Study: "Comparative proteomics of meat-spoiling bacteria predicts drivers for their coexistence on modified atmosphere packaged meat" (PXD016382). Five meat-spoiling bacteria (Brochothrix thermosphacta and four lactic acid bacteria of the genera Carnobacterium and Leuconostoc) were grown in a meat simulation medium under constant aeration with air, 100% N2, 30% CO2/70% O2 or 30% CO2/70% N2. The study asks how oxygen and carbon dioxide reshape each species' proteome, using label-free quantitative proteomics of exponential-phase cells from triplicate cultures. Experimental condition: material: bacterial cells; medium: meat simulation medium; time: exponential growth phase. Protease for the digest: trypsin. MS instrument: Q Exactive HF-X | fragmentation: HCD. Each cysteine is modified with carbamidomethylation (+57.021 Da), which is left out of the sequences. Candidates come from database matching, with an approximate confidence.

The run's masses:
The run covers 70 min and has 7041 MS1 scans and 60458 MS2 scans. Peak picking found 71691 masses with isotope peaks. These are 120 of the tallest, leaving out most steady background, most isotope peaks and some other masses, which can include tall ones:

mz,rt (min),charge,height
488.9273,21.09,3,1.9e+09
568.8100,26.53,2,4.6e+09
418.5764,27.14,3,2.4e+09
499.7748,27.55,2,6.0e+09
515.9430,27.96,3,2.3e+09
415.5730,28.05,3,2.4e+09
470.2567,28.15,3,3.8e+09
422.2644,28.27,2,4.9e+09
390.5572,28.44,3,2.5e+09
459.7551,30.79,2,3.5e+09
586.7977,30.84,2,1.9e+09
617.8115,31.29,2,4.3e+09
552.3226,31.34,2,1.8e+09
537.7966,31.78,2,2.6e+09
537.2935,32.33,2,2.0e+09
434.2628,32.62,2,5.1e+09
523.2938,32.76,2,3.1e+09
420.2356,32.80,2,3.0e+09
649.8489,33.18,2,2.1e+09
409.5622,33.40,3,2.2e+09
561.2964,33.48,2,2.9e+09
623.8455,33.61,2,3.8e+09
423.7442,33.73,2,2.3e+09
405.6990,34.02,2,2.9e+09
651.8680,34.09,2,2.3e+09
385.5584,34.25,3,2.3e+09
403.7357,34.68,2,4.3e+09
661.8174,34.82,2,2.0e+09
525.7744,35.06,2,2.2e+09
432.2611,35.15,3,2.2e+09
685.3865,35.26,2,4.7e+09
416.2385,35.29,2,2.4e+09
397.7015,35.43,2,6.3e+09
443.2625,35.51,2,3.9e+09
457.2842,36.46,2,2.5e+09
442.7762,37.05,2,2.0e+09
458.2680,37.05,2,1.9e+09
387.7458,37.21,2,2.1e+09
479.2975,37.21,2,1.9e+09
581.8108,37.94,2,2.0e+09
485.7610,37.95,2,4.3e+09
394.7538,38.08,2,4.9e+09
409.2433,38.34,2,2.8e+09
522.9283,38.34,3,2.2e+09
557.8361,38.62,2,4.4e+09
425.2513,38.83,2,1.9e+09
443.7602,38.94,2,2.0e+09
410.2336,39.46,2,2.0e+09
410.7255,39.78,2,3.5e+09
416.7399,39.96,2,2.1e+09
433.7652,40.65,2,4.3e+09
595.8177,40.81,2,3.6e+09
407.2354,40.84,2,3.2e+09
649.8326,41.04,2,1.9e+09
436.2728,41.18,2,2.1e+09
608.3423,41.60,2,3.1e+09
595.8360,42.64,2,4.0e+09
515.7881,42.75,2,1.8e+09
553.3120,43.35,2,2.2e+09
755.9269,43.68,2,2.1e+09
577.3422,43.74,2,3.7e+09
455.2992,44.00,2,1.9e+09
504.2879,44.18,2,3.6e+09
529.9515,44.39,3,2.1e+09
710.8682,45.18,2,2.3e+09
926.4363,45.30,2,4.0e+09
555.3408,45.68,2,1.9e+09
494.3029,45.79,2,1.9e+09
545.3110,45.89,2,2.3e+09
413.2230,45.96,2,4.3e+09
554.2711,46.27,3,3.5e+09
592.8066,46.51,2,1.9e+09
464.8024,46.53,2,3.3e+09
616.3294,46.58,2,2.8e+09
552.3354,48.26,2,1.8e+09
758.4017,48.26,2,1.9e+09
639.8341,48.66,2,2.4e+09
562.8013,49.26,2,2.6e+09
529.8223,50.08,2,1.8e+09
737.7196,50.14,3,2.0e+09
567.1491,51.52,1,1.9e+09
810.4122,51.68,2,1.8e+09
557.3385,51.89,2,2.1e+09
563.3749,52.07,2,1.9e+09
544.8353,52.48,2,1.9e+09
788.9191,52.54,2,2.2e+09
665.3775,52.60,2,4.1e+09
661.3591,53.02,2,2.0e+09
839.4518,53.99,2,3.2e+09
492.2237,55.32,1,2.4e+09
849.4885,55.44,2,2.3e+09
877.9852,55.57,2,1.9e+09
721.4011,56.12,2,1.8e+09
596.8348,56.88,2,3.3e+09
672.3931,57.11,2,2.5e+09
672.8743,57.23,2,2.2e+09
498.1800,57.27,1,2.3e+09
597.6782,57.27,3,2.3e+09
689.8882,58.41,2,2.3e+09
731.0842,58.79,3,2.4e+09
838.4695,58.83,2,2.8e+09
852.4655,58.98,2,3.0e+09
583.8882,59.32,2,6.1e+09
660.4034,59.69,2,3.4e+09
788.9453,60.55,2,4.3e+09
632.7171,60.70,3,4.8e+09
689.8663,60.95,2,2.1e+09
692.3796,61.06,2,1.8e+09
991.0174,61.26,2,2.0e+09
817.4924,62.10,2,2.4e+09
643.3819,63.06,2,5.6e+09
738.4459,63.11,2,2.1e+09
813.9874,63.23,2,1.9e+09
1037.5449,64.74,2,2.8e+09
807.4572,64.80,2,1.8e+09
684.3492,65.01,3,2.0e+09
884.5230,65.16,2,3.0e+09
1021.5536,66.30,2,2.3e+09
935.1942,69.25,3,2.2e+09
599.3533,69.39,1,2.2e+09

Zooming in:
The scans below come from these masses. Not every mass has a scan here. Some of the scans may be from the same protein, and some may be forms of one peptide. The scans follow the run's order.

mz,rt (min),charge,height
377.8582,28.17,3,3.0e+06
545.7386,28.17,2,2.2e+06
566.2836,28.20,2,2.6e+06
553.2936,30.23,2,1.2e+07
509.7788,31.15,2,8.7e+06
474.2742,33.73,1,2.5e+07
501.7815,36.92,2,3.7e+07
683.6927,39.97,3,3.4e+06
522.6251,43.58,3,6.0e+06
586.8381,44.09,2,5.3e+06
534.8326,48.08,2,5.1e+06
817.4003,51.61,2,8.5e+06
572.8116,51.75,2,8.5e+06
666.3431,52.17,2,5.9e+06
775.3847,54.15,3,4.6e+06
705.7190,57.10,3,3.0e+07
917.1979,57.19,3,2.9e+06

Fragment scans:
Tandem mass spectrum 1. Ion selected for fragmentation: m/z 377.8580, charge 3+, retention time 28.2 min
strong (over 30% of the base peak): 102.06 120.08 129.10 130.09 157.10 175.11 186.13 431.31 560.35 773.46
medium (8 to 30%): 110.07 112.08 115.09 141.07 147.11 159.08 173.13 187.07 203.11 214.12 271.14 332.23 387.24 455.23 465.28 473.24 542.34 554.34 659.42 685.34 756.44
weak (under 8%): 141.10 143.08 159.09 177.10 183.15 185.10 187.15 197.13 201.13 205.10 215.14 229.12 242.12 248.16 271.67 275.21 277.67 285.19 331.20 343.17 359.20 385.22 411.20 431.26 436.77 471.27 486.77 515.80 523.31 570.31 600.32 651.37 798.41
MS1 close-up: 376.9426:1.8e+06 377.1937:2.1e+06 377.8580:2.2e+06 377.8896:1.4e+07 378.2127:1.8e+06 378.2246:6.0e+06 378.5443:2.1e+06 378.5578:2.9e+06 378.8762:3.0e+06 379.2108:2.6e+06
Interpretation: FGEIDNAHTK (confident, 99%)
Source protein: Phosphoribosylformylglycinamidine synthase subunit PurL (purL, A0A1D2LE28)
Fragment matches: 147.11: y1; 248.16: y2; 385.22: y3; 570.31: y5; 685.34: y6; 343.17: y6^2+; 798.41: y7; 205.10: b2; 129.10: y1-H2O; 130.09: y1-NH3; 455.23: y8-H2O^2+; 177.10: a2; 102.06: immonium E; 110.07: immonium H; 120.08: immonium F
Apparently also in the isolation window: TTGVNVEVGKK (3+), giving 203.11: b2; 275.21: y2; 332.23: y3; 359.20: b4; 473.24: b5; 560.35: y5; 659.42: y6; 773.46: y7

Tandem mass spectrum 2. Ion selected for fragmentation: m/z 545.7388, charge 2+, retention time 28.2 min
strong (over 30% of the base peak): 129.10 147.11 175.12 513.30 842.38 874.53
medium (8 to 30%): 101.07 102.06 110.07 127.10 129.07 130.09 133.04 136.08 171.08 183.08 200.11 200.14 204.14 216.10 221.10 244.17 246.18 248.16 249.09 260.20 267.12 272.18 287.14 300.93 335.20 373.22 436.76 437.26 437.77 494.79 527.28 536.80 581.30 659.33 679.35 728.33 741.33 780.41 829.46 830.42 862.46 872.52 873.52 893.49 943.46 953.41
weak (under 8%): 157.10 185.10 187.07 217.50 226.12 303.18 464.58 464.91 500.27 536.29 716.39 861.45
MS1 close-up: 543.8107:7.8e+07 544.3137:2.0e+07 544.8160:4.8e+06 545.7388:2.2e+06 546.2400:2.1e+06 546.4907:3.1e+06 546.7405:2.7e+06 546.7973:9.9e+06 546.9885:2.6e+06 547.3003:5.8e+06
Interpretation: M(ox)TTCGFETK (confident, 99%)
Source protein: Uncharacterized protein (BTBSAS_40052, A0A2X0QXV9)
Fragment matches: 147.11: y1; 248.16: y2; 581.30: y5; 741.33: y6; 842.38: y7; 249.09: b2; 129.10: y1-H2O; 130.09: y1-NH3; 185.10: b2-CH4SO; 221.10: a2; 102.06: immonium E; 133.04: immonium C(cam)

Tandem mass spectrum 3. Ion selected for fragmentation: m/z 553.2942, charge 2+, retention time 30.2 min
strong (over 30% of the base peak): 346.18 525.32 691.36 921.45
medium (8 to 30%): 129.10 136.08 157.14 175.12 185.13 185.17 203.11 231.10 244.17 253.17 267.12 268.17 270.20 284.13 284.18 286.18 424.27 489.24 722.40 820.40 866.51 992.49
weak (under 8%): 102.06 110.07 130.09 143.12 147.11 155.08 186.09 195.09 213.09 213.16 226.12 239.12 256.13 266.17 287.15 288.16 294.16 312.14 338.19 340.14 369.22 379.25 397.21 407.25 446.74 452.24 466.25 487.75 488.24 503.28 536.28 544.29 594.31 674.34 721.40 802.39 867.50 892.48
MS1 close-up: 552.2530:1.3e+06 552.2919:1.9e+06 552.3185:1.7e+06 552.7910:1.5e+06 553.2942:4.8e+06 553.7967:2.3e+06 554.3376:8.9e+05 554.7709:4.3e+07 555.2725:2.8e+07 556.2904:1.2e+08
Interpretation: LATEPQQYR (confident, 99%)
Source protein: Phosphoribosylformylglycinamidine synthase subunit PurL (purL, A0A1D2LE28)
Fragment matches: 175.12: y1; 338.19: y2; 466.25: y3; 594.31: y4; 691.36: y5; 346.18: y5^2+; 820.40: y6; 921.45: y7; 992.49: y8; 185.13: b2; 286.18: b3; 674.34: y5-NH3; 802.39: y6-H2O; 487.75: y8-H2O^2+; 268.17: b3-H2O; 397.21: b4-H2O; 157.14: a2; 544.29: p-H2O^2+; 203.11: internal-TE-CO; 213.09: internal-TE-H2O; 226.12: internal-PQ; 231.10: internal-TE; 102.06: immonium E; 136.08: immonium Y

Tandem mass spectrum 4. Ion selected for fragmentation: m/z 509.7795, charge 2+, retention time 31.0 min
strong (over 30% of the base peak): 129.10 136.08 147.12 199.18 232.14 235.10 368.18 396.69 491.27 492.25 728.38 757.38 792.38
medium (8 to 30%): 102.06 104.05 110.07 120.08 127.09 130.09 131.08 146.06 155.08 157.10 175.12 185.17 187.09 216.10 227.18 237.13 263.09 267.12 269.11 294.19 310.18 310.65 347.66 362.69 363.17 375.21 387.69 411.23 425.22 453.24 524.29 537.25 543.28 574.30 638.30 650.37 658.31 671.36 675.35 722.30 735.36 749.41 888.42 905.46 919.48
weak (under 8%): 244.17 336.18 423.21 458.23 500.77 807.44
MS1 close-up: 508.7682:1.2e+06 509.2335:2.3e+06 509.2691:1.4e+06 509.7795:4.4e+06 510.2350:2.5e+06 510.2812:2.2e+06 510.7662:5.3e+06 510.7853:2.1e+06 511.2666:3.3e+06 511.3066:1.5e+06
Interpretation: LLGPTNTM(ox)R (confident, 99%)
Source protein: Uncharacterized protein (BTBSAS_40052, A0A2X0QXV9)
Fragment matches: 175.12: y1; 423.21: y3; 537.25: y4; 638.30: y5; 735.36: y6; 368.18: y6^2+; 792.38: y7; 396.69: y7^2+; 453.24: y8^2+; 227.18: b2; 310.65: y5-H2O^2+; 671.36: y6-CH4SO; 336.18: y6-CH4SO^2+; 728.38: y7-CH4SO; 387.69: y7-H2O^2+; 199.18: a2; 500.77: p-H2O^2+; 104.05: immonium M

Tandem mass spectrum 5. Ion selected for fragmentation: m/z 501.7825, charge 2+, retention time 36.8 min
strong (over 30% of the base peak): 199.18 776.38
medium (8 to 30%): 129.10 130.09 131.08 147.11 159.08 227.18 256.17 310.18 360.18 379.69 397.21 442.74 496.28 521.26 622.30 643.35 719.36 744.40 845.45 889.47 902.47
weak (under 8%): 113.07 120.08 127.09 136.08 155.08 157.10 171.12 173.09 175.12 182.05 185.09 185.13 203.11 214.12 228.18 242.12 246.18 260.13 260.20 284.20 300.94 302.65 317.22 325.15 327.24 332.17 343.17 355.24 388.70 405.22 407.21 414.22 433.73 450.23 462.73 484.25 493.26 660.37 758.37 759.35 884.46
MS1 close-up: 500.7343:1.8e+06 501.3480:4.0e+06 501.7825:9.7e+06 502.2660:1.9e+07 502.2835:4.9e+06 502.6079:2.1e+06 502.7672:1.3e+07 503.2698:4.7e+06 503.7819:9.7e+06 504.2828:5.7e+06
Against scan 4, the neutral mass is about 15.99 Da lighter. Recurring here: scan 4's b2 and y1. Shifted by that mass, divided by the ion's charge: that scan's y3 to 407.21, y4 to 521.26, y5 to 622.30, y6 to 719.36, y6^2+ to 360.18.
Interpretation: LLGPTNTMR (confident, 99%)
Source protein: Uncharacterized protein (BTBSAS_40052, A0A2X0QXV9)
Fragment matches: 175.12: y1; 407.21: y3; 521.26: y4; 622.30: y5; 719.36: y6; 360.18: y6^2+; 776.38: y7; 388.70: y7^2+; 889.47: y8; 227.18: b2; 284.20: b3; 302.65: y5-H2O^2+; 758.37: y7-H2O; 759.35: y7-NH3; 379.69: y7-H2O^2+; 199.18: a2; 493.26: p-NH3^2+; 127.09: internal-GP-CO; 155.08: internal-GP; 171.12: internal-LG
Apparently also in the isolation window: TGTTFVSYK (2+), giving 147.11: y1; 159.08: b2; 260.13: b3; 310.18: y2; 397.21: y3; 496.28: y4; 643.35: y5; 744.40: y6; 845.45: y7; 902.47: y8

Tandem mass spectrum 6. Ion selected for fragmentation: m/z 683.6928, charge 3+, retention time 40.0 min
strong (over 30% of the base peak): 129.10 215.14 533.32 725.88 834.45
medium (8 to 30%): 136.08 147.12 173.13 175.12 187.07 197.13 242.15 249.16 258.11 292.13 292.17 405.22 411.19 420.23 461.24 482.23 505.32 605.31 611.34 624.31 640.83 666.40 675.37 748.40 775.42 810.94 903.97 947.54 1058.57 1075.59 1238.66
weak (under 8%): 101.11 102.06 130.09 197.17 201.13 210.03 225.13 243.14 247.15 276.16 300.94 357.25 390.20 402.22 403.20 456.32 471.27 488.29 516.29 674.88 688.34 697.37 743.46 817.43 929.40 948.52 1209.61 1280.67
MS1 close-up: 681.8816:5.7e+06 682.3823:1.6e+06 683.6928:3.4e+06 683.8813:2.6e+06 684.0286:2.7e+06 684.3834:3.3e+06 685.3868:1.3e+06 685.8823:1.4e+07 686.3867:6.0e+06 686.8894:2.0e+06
Interpretation: EIGEAVGLASSSTVHGHLER (confident, 99%)
Source protein: LexA repressor (lexA, A0A1D2L8G1)
Fragment matches: 175.12: y1; 611.34: y5; 748.40: y6; 948.52: y8; 1209.61: y11; 605.31: y11^2+; 1280.67: y12; 640.83: y12^2+; 697.37: y13^2+; 725.88: y14^2+; 775.42: y15^2+; 810.94: y16^2+; 903.97: y18^2+; 243.14: b2; 225.13: b2-H2O; 411.19: b4-H2O; 482.23: b5-H2O; 102.06: a1; 215.14: a2; 242.15: internal-GLA; 258.11: internal-GEA
Apparently also in the isolation window: KYQIPIYANEK (2+), giving 147.12: y1; 276.16: y2; 292.17: b2; 390.20: y3; 420.23: b3; 461.24: y4; 533.32: b4; 624.31: y5; 743.46: b6; 834.45: y7; 947.54: y8; 1075.59: y9; 1238.66: y10

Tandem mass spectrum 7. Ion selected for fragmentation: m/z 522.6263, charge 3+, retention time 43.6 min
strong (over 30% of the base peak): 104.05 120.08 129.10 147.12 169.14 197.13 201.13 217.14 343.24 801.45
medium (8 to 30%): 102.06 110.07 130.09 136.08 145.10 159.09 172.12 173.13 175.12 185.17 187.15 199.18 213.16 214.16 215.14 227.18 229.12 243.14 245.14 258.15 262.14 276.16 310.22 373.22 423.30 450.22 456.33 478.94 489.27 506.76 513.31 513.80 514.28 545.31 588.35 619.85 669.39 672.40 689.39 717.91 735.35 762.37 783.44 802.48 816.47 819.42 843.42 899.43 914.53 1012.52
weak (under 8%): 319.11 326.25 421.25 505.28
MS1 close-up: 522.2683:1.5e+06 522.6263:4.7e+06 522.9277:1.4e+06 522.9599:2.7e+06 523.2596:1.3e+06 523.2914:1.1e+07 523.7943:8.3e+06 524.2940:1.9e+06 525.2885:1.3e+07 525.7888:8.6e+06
Interpretation: MPVLIIHGTQAEEK (confident, 99%)
Source protein: Serine aminopeptidase S33 domain-containing protein (BTBSAS_10109, A0A2X0QBM5)
Fragment matches: 147.12: y1; 276.16: y2; 762.37: y7; 899.43: y8; 450.22: y8^2+; 1012.52: y9; 506.76: y9^2+; 619.85: y11^2+; 669.39: y12^2+; 717.91: y13^2+; 478.94: y13^3+; 129.10: y1-H2O; 130.09: y1-NH3; 258.15: y2-H2O; 783.44: p^2+; 310.22: internal-PVL; 326.25: internal-VLI; 423.30: internal-PVLI; 102.06: immonium E; 104.05: immonium M; 110.07: immonium H
Apparently also in the isolation window: MLESELPVK (2+), giving 245.14: b2; 343.24: y3; 456.33: y4; 672.40: y6; 801.45: y7; 914.53: y8

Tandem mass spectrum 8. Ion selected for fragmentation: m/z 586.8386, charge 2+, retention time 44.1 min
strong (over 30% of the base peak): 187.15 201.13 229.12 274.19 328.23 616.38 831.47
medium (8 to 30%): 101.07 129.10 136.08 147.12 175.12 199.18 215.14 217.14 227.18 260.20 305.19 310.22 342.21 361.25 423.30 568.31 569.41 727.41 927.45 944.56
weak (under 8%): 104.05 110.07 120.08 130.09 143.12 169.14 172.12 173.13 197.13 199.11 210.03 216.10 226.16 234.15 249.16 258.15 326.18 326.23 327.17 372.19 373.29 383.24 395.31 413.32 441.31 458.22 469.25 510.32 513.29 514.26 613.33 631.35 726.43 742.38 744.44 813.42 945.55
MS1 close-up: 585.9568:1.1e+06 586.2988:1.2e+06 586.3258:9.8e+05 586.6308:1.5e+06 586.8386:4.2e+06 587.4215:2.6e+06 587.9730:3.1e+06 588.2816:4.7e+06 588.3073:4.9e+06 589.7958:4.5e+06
Interpretation: DLLSQPTIASK (confident, 99%)
Source protein: Phosphoribosylformylglycinamidine synthase subunit PurL (purL, A0A1D2LE28)
Fragment matches: 147.12: y1; 234.15: y2; 305.19: y3; 616.38: y6; 744.44: y7; 831.47: y8; 944.56: y9; 229.12: b2; 342.21: b3; 129.10: y1-H2O; 130.09: y1-NH3; 726.43: y7-H2O; 727.41: y7-NH3; 201.13: a2; 327.17: internal-QPT; 383.24: internal-PTIA; 101.07: immonium Q

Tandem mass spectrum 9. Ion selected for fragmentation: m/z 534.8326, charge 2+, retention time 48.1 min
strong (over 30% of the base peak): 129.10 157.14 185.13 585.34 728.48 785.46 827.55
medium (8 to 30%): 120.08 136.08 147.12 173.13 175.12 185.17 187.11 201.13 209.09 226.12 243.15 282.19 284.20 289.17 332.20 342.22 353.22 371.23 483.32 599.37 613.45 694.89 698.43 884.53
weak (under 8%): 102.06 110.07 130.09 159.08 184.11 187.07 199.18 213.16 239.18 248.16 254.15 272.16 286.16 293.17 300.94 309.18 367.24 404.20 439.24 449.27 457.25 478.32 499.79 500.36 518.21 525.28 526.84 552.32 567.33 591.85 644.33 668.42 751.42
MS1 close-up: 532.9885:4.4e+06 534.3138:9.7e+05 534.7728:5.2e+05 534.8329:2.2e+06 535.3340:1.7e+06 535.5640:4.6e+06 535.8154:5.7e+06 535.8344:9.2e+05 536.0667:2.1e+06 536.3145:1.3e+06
Interpretation: ALVSLPGVGQK (confident, 99%)
Source protein: Endonuclease III (nth, A0A2X0QIR4)
Fragment matches: 147.12: y1; 332.20: y3; 585.34: y6; 293.17: y6^2+; 698.43: y7; 785.46: y8; 884.53: y9; 185.13: b2; 284.20: b3; 371.23: b4; 129.10: y1-H2O; 130.09: y1-NH3; 353.22: b4-H2O; 157.14: a2; 173.13: internal-SL-CO; 185.17: internal-LV-CO; 187.11: internal-VS; 201.13: internal-SL; 213.16: internal-LV; 254.15: internal-PGV; 367.24: internal-LPGV; 439.24: internal-PGVGQ

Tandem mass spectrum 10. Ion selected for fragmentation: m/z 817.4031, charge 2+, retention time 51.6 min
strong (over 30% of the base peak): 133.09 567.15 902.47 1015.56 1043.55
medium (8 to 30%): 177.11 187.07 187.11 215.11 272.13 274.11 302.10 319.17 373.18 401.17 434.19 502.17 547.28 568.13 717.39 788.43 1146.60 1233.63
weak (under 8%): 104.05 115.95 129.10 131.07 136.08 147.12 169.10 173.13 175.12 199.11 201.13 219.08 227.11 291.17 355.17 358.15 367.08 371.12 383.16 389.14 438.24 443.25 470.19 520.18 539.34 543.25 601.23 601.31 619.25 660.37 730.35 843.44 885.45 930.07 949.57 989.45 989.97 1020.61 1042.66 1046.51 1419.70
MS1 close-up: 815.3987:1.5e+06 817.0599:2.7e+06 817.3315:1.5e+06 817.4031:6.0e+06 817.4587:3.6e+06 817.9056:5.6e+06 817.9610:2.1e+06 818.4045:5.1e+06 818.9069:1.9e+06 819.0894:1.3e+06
Interpretation: VDGESMINAGILDGDK (confident, 99%)
Source protein: LexA repressor (lexA, A0A1D2L8G1)
Fragment matches: 147.12: y1; 319.17: y3; 434.19: y4; 547.28: y5; 660.37: y6; 717.39: y7; 788.43: y8; 902.47: y9; 1015.56: y10; 1146.60: y11; 1233.63: y12; 1419.70: y14; 215.11: b2; 272.13: b3; 401.17: b4; 619.25: b6; 129.10: y1-H2O; 885.45: y9-NH3; 383.16: b4-H2O; 470.19: b5-H2O; 187.11: a2; 373.18: a4; 187.07: internal-GE; 219.08: internal-SM; 274.11: internal-GES; 302.10: internal-DGE; 389.14: internal-DGES; 104.05: immonium M

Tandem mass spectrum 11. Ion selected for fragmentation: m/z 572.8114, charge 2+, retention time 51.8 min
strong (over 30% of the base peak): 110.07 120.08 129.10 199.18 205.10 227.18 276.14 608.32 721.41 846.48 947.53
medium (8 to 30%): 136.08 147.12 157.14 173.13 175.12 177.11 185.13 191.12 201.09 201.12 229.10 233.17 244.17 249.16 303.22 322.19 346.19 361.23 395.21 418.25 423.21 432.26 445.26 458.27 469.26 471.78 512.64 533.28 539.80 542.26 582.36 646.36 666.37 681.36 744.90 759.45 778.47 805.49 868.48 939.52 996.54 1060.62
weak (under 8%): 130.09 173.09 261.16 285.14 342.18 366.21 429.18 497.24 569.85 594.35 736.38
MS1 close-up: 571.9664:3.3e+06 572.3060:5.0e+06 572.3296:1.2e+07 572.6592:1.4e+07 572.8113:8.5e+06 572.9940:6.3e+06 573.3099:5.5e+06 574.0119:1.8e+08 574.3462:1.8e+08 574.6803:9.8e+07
Interpretation: FGAFIYVGNR at M+1 (confident, 99%)
Source protein: DUF910 domain-containing protein (yqgQ, A0A1D2KQ53)
Fragment matches: 175.12: y1; 346.19: y3; 445.26: y4; 608.32: y5; 721.41: y6; 868.48: y7; 939.52: y8; 996.54: y9; 205.10: b2; 276.14: b3; 423.21: b4; 177.11: a2; 395.21: a4; 120.08: immonium F; 136.08: immonium Y

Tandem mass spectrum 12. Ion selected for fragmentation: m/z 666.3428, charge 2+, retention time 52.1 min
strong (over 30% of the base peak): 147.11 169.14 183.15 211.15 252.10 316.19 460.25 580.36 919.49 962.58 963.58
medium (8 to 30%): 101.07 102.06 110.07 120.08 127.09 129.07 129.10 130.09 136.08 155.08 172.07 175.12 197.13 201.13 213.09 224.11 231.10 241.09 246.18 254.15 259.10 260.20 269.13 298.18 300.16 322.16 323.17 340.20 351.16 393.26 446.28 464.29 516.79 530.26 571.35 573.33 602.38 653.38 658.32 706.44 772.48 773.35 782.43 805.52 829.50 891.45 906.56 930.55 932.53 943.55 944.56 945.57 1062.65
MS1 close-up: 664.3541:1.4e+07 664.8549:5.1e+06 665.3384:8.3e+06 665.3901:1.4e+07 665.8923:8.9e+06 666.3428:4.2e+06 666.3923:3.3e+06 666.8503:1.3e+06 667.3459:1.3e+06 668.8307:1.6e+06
Interpretation: EEENGGIGVWLK at M+1 (probable, 95%)
Source protein: DUF910 domain-containing protein (yqgQ, A0A1D2KQ53)
Fragment matches: 147.11: y1; 260.20: y2; 446.28: y3; 602.38: y5; 772.48: y7; 829.50: y8; 943.55: y9; 259.10: b2; 129.10: y1-H2O; 130.09: y1-NH3; 241.09: b2-H2O; 102.06: a1; 231.10: a2; 944.56: y9 isotope

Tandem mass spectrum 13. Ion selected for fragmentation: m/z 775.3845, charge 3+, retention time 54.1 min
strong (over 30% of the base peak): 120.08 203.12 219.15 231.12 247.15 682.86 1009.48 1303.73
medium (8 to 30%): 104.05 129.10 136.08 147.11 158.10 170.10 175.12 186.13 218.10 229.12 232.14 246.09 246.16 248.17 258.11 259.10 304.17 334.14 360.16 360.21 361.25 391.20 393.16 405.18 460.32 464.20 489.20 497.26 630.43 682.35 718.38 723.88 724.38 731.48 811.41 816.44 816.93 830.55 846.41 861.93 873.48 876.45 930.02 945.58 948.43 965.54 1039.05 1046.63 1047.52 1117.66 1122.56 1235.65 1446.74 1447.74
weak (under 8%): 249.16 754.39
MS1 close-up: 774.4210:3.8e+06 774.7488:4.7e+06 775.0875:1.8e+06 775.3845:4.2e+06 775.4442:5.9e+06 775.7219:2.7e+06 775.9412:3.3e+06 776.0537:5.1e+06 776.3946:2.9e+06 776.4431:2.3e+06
Interpretation: MVEEITNSGQLLYYWHQGR (confident, 99%)
Source protein: Uncharacterized protein (BTBSAS_40052, A0A2X0QXV9)
Fragment matches: 175.12: y1; 232.14: y2; 360.21: y3; 497.26: y4; 846.41: y6; 1009.48: y7; 1122.56: y8; 1235.65: y9; 682.35: y10^2+; 754.39: y12^2+; 811.41: y13^2+; 861.93: y14^2+; 1047.52: y17^2+; 231.12: b2; 360.16: b3; 489.20: b4; 203.12: a2; 104.05: immonium M; 136.08: immonium Y
Apparently also in the isolation window: VFGEATDVTGIVLTK (2+), giving 147.11: y1; 247.15: b2; 248.17: y2; 304.17: b3; 361.25: y3; 460.32: y4; 630.43: y6; 731.48: y7; 830.55: y8; 945.58: y9; 1046.63: y10; 1117.66: y11; 1303.73: y13

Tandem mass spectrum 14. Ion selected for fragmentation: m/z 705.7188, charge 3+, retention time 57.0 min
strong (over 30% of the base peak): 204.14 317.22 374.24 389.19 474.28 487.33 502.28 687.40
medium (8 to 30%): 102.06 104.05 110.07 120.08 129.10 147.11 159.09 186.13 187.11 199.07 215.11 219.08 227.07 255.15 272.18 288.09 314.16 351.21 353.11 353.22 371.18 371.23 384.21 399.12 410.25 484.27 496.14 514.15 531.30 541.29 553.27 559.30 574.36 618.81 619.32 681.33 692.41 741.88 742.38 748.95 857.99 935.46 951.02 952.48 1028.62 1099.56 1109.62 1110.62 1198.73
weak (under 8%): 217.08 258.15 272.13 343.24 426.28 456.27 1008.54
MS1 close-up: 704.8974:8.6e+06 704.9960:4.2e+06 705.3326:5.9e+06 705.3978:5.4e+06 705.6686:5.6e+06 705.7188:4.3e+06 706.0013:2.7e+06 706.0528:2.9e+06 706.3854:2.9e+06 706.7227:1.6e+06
Relative to scan 10, the neutral mass is about 481.34 Da heavier. The peaks in common include scan 10's b2 and b3. Shifted by that mass: that scan's y5 to 1028.62 (y9 here), y7 to 1198.73 (y11 here).
Interpretation: VDGESMINAGILDGDKLIVR (probable, 90%)
Source protein: LexA repressor (lexA, A0A1D2L8G1)
Fragment matches: 1028.62: y9; 1198.73: y11; 692.41: y13^2+; 748.95: y14^2+; 857.99: y16^2+; 951.02: y18^2+; 1008.54: y19^2+; 215.11: b2; 272.13: b3; 187.11: a2; 102.06: immonium E; 104.05: immonium M
Apparently also in the isolation window: EDGDDVFVHFSAIQSDGFK (3+), giving 147.11: y1; 351.21: y3; 553.27: y5; 681.33: y6; 952.48: y9; 1099.56: y10

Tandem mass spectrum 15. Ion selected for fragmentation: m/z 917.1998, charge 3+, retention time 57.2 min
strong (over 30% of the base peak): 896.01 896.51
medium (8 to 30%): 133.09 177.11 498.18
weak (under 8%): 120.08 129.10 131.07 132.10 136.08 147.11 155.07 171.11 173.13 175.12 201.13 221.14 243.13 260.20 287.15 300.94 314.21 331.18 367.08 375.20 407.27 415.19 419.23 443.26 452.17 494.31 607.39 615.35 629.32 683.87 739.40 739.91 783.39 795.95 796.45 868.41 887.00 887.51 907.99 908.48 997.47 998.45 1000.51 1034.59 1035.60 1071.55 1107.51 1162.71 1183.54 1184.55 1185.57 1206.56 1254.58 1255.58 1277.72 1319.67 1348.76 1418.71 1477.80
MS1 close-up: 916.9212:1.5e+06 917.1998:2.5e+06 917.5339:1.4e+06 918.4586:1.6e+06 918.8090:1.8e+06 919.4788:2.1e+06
Interpretation: no reliable match

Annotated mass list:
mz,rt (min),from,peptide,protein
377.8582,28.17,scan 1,FGEIDNAHTK,purL
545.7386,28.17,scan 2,M(ox)TTCGFETK,Uncharacterized protein (A0A2X0QXV9)
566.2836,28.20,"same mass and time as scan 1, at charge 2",FGEIDNAHTK,purL
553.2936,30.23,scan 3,LATEPQQYR,purL
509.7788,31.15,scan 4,LLGPTNTM(ox)R,Uncharacterized protein (A0A2X0QXV9)
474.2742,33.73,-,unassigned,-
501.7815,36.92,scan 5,LLGPTNTMR,Uncharacterized protein (A0A2X0QXV9)
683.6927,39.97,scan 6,EIGEAVGLASSSTVHGHLER,lexA
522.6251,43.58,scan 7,MPVLIIHGTQAEEK,Serine aminopeptidase S33 domain-containing protein (A0A2X0QBM5)
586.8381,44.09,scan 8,DLLSQPTIASK,purL
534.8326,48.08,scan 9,ALVSLPGVGQK,nth
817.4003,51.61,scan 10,VDGESMINAGILDGDK,lexA
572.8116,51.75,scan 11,FGAFIYVGNR at M+1,yqgQ
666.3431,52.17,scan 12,EEENGGIGVWLK at M+1,yqgQ
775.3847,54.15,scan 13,MVEEITNSGQLLYYWHQGR,Uncharacterized protein (A0A2X0QXV9)
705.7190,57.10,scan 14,VDGESMINAGILDGDKLIVR,lexA
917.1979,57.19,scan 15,unassigned,-

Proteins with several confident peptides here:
- Scans 1, 3 and 8: 3 peptides of Phosphoribosylformylglycinamidine synthase subunit PurL (purL, A0A1D2LE28). These scans cover residues 139-148, 386-394 and 415-425 of its 739 residues.
- Scans 2, 4, 5 and 13: 3 peptides of Uncharacterized protein (BTBSAS_40052, A0A2X0QXV9). These scans cover residues 32-68 of its 96 residues.
- Scans 6, 10 and 14: 3 peptides of LexA repressor (lexA, A0A1D2L8G1). These scans cover residues 30-49 and 120-139 of its 201 residues.
- Scans 11 and 12: 2 peptides of DUF910 domain-containing protein (yqgQ, A0A1D2KQ53). These scans cover residues 14-23 and 61-72 of its 73 residues.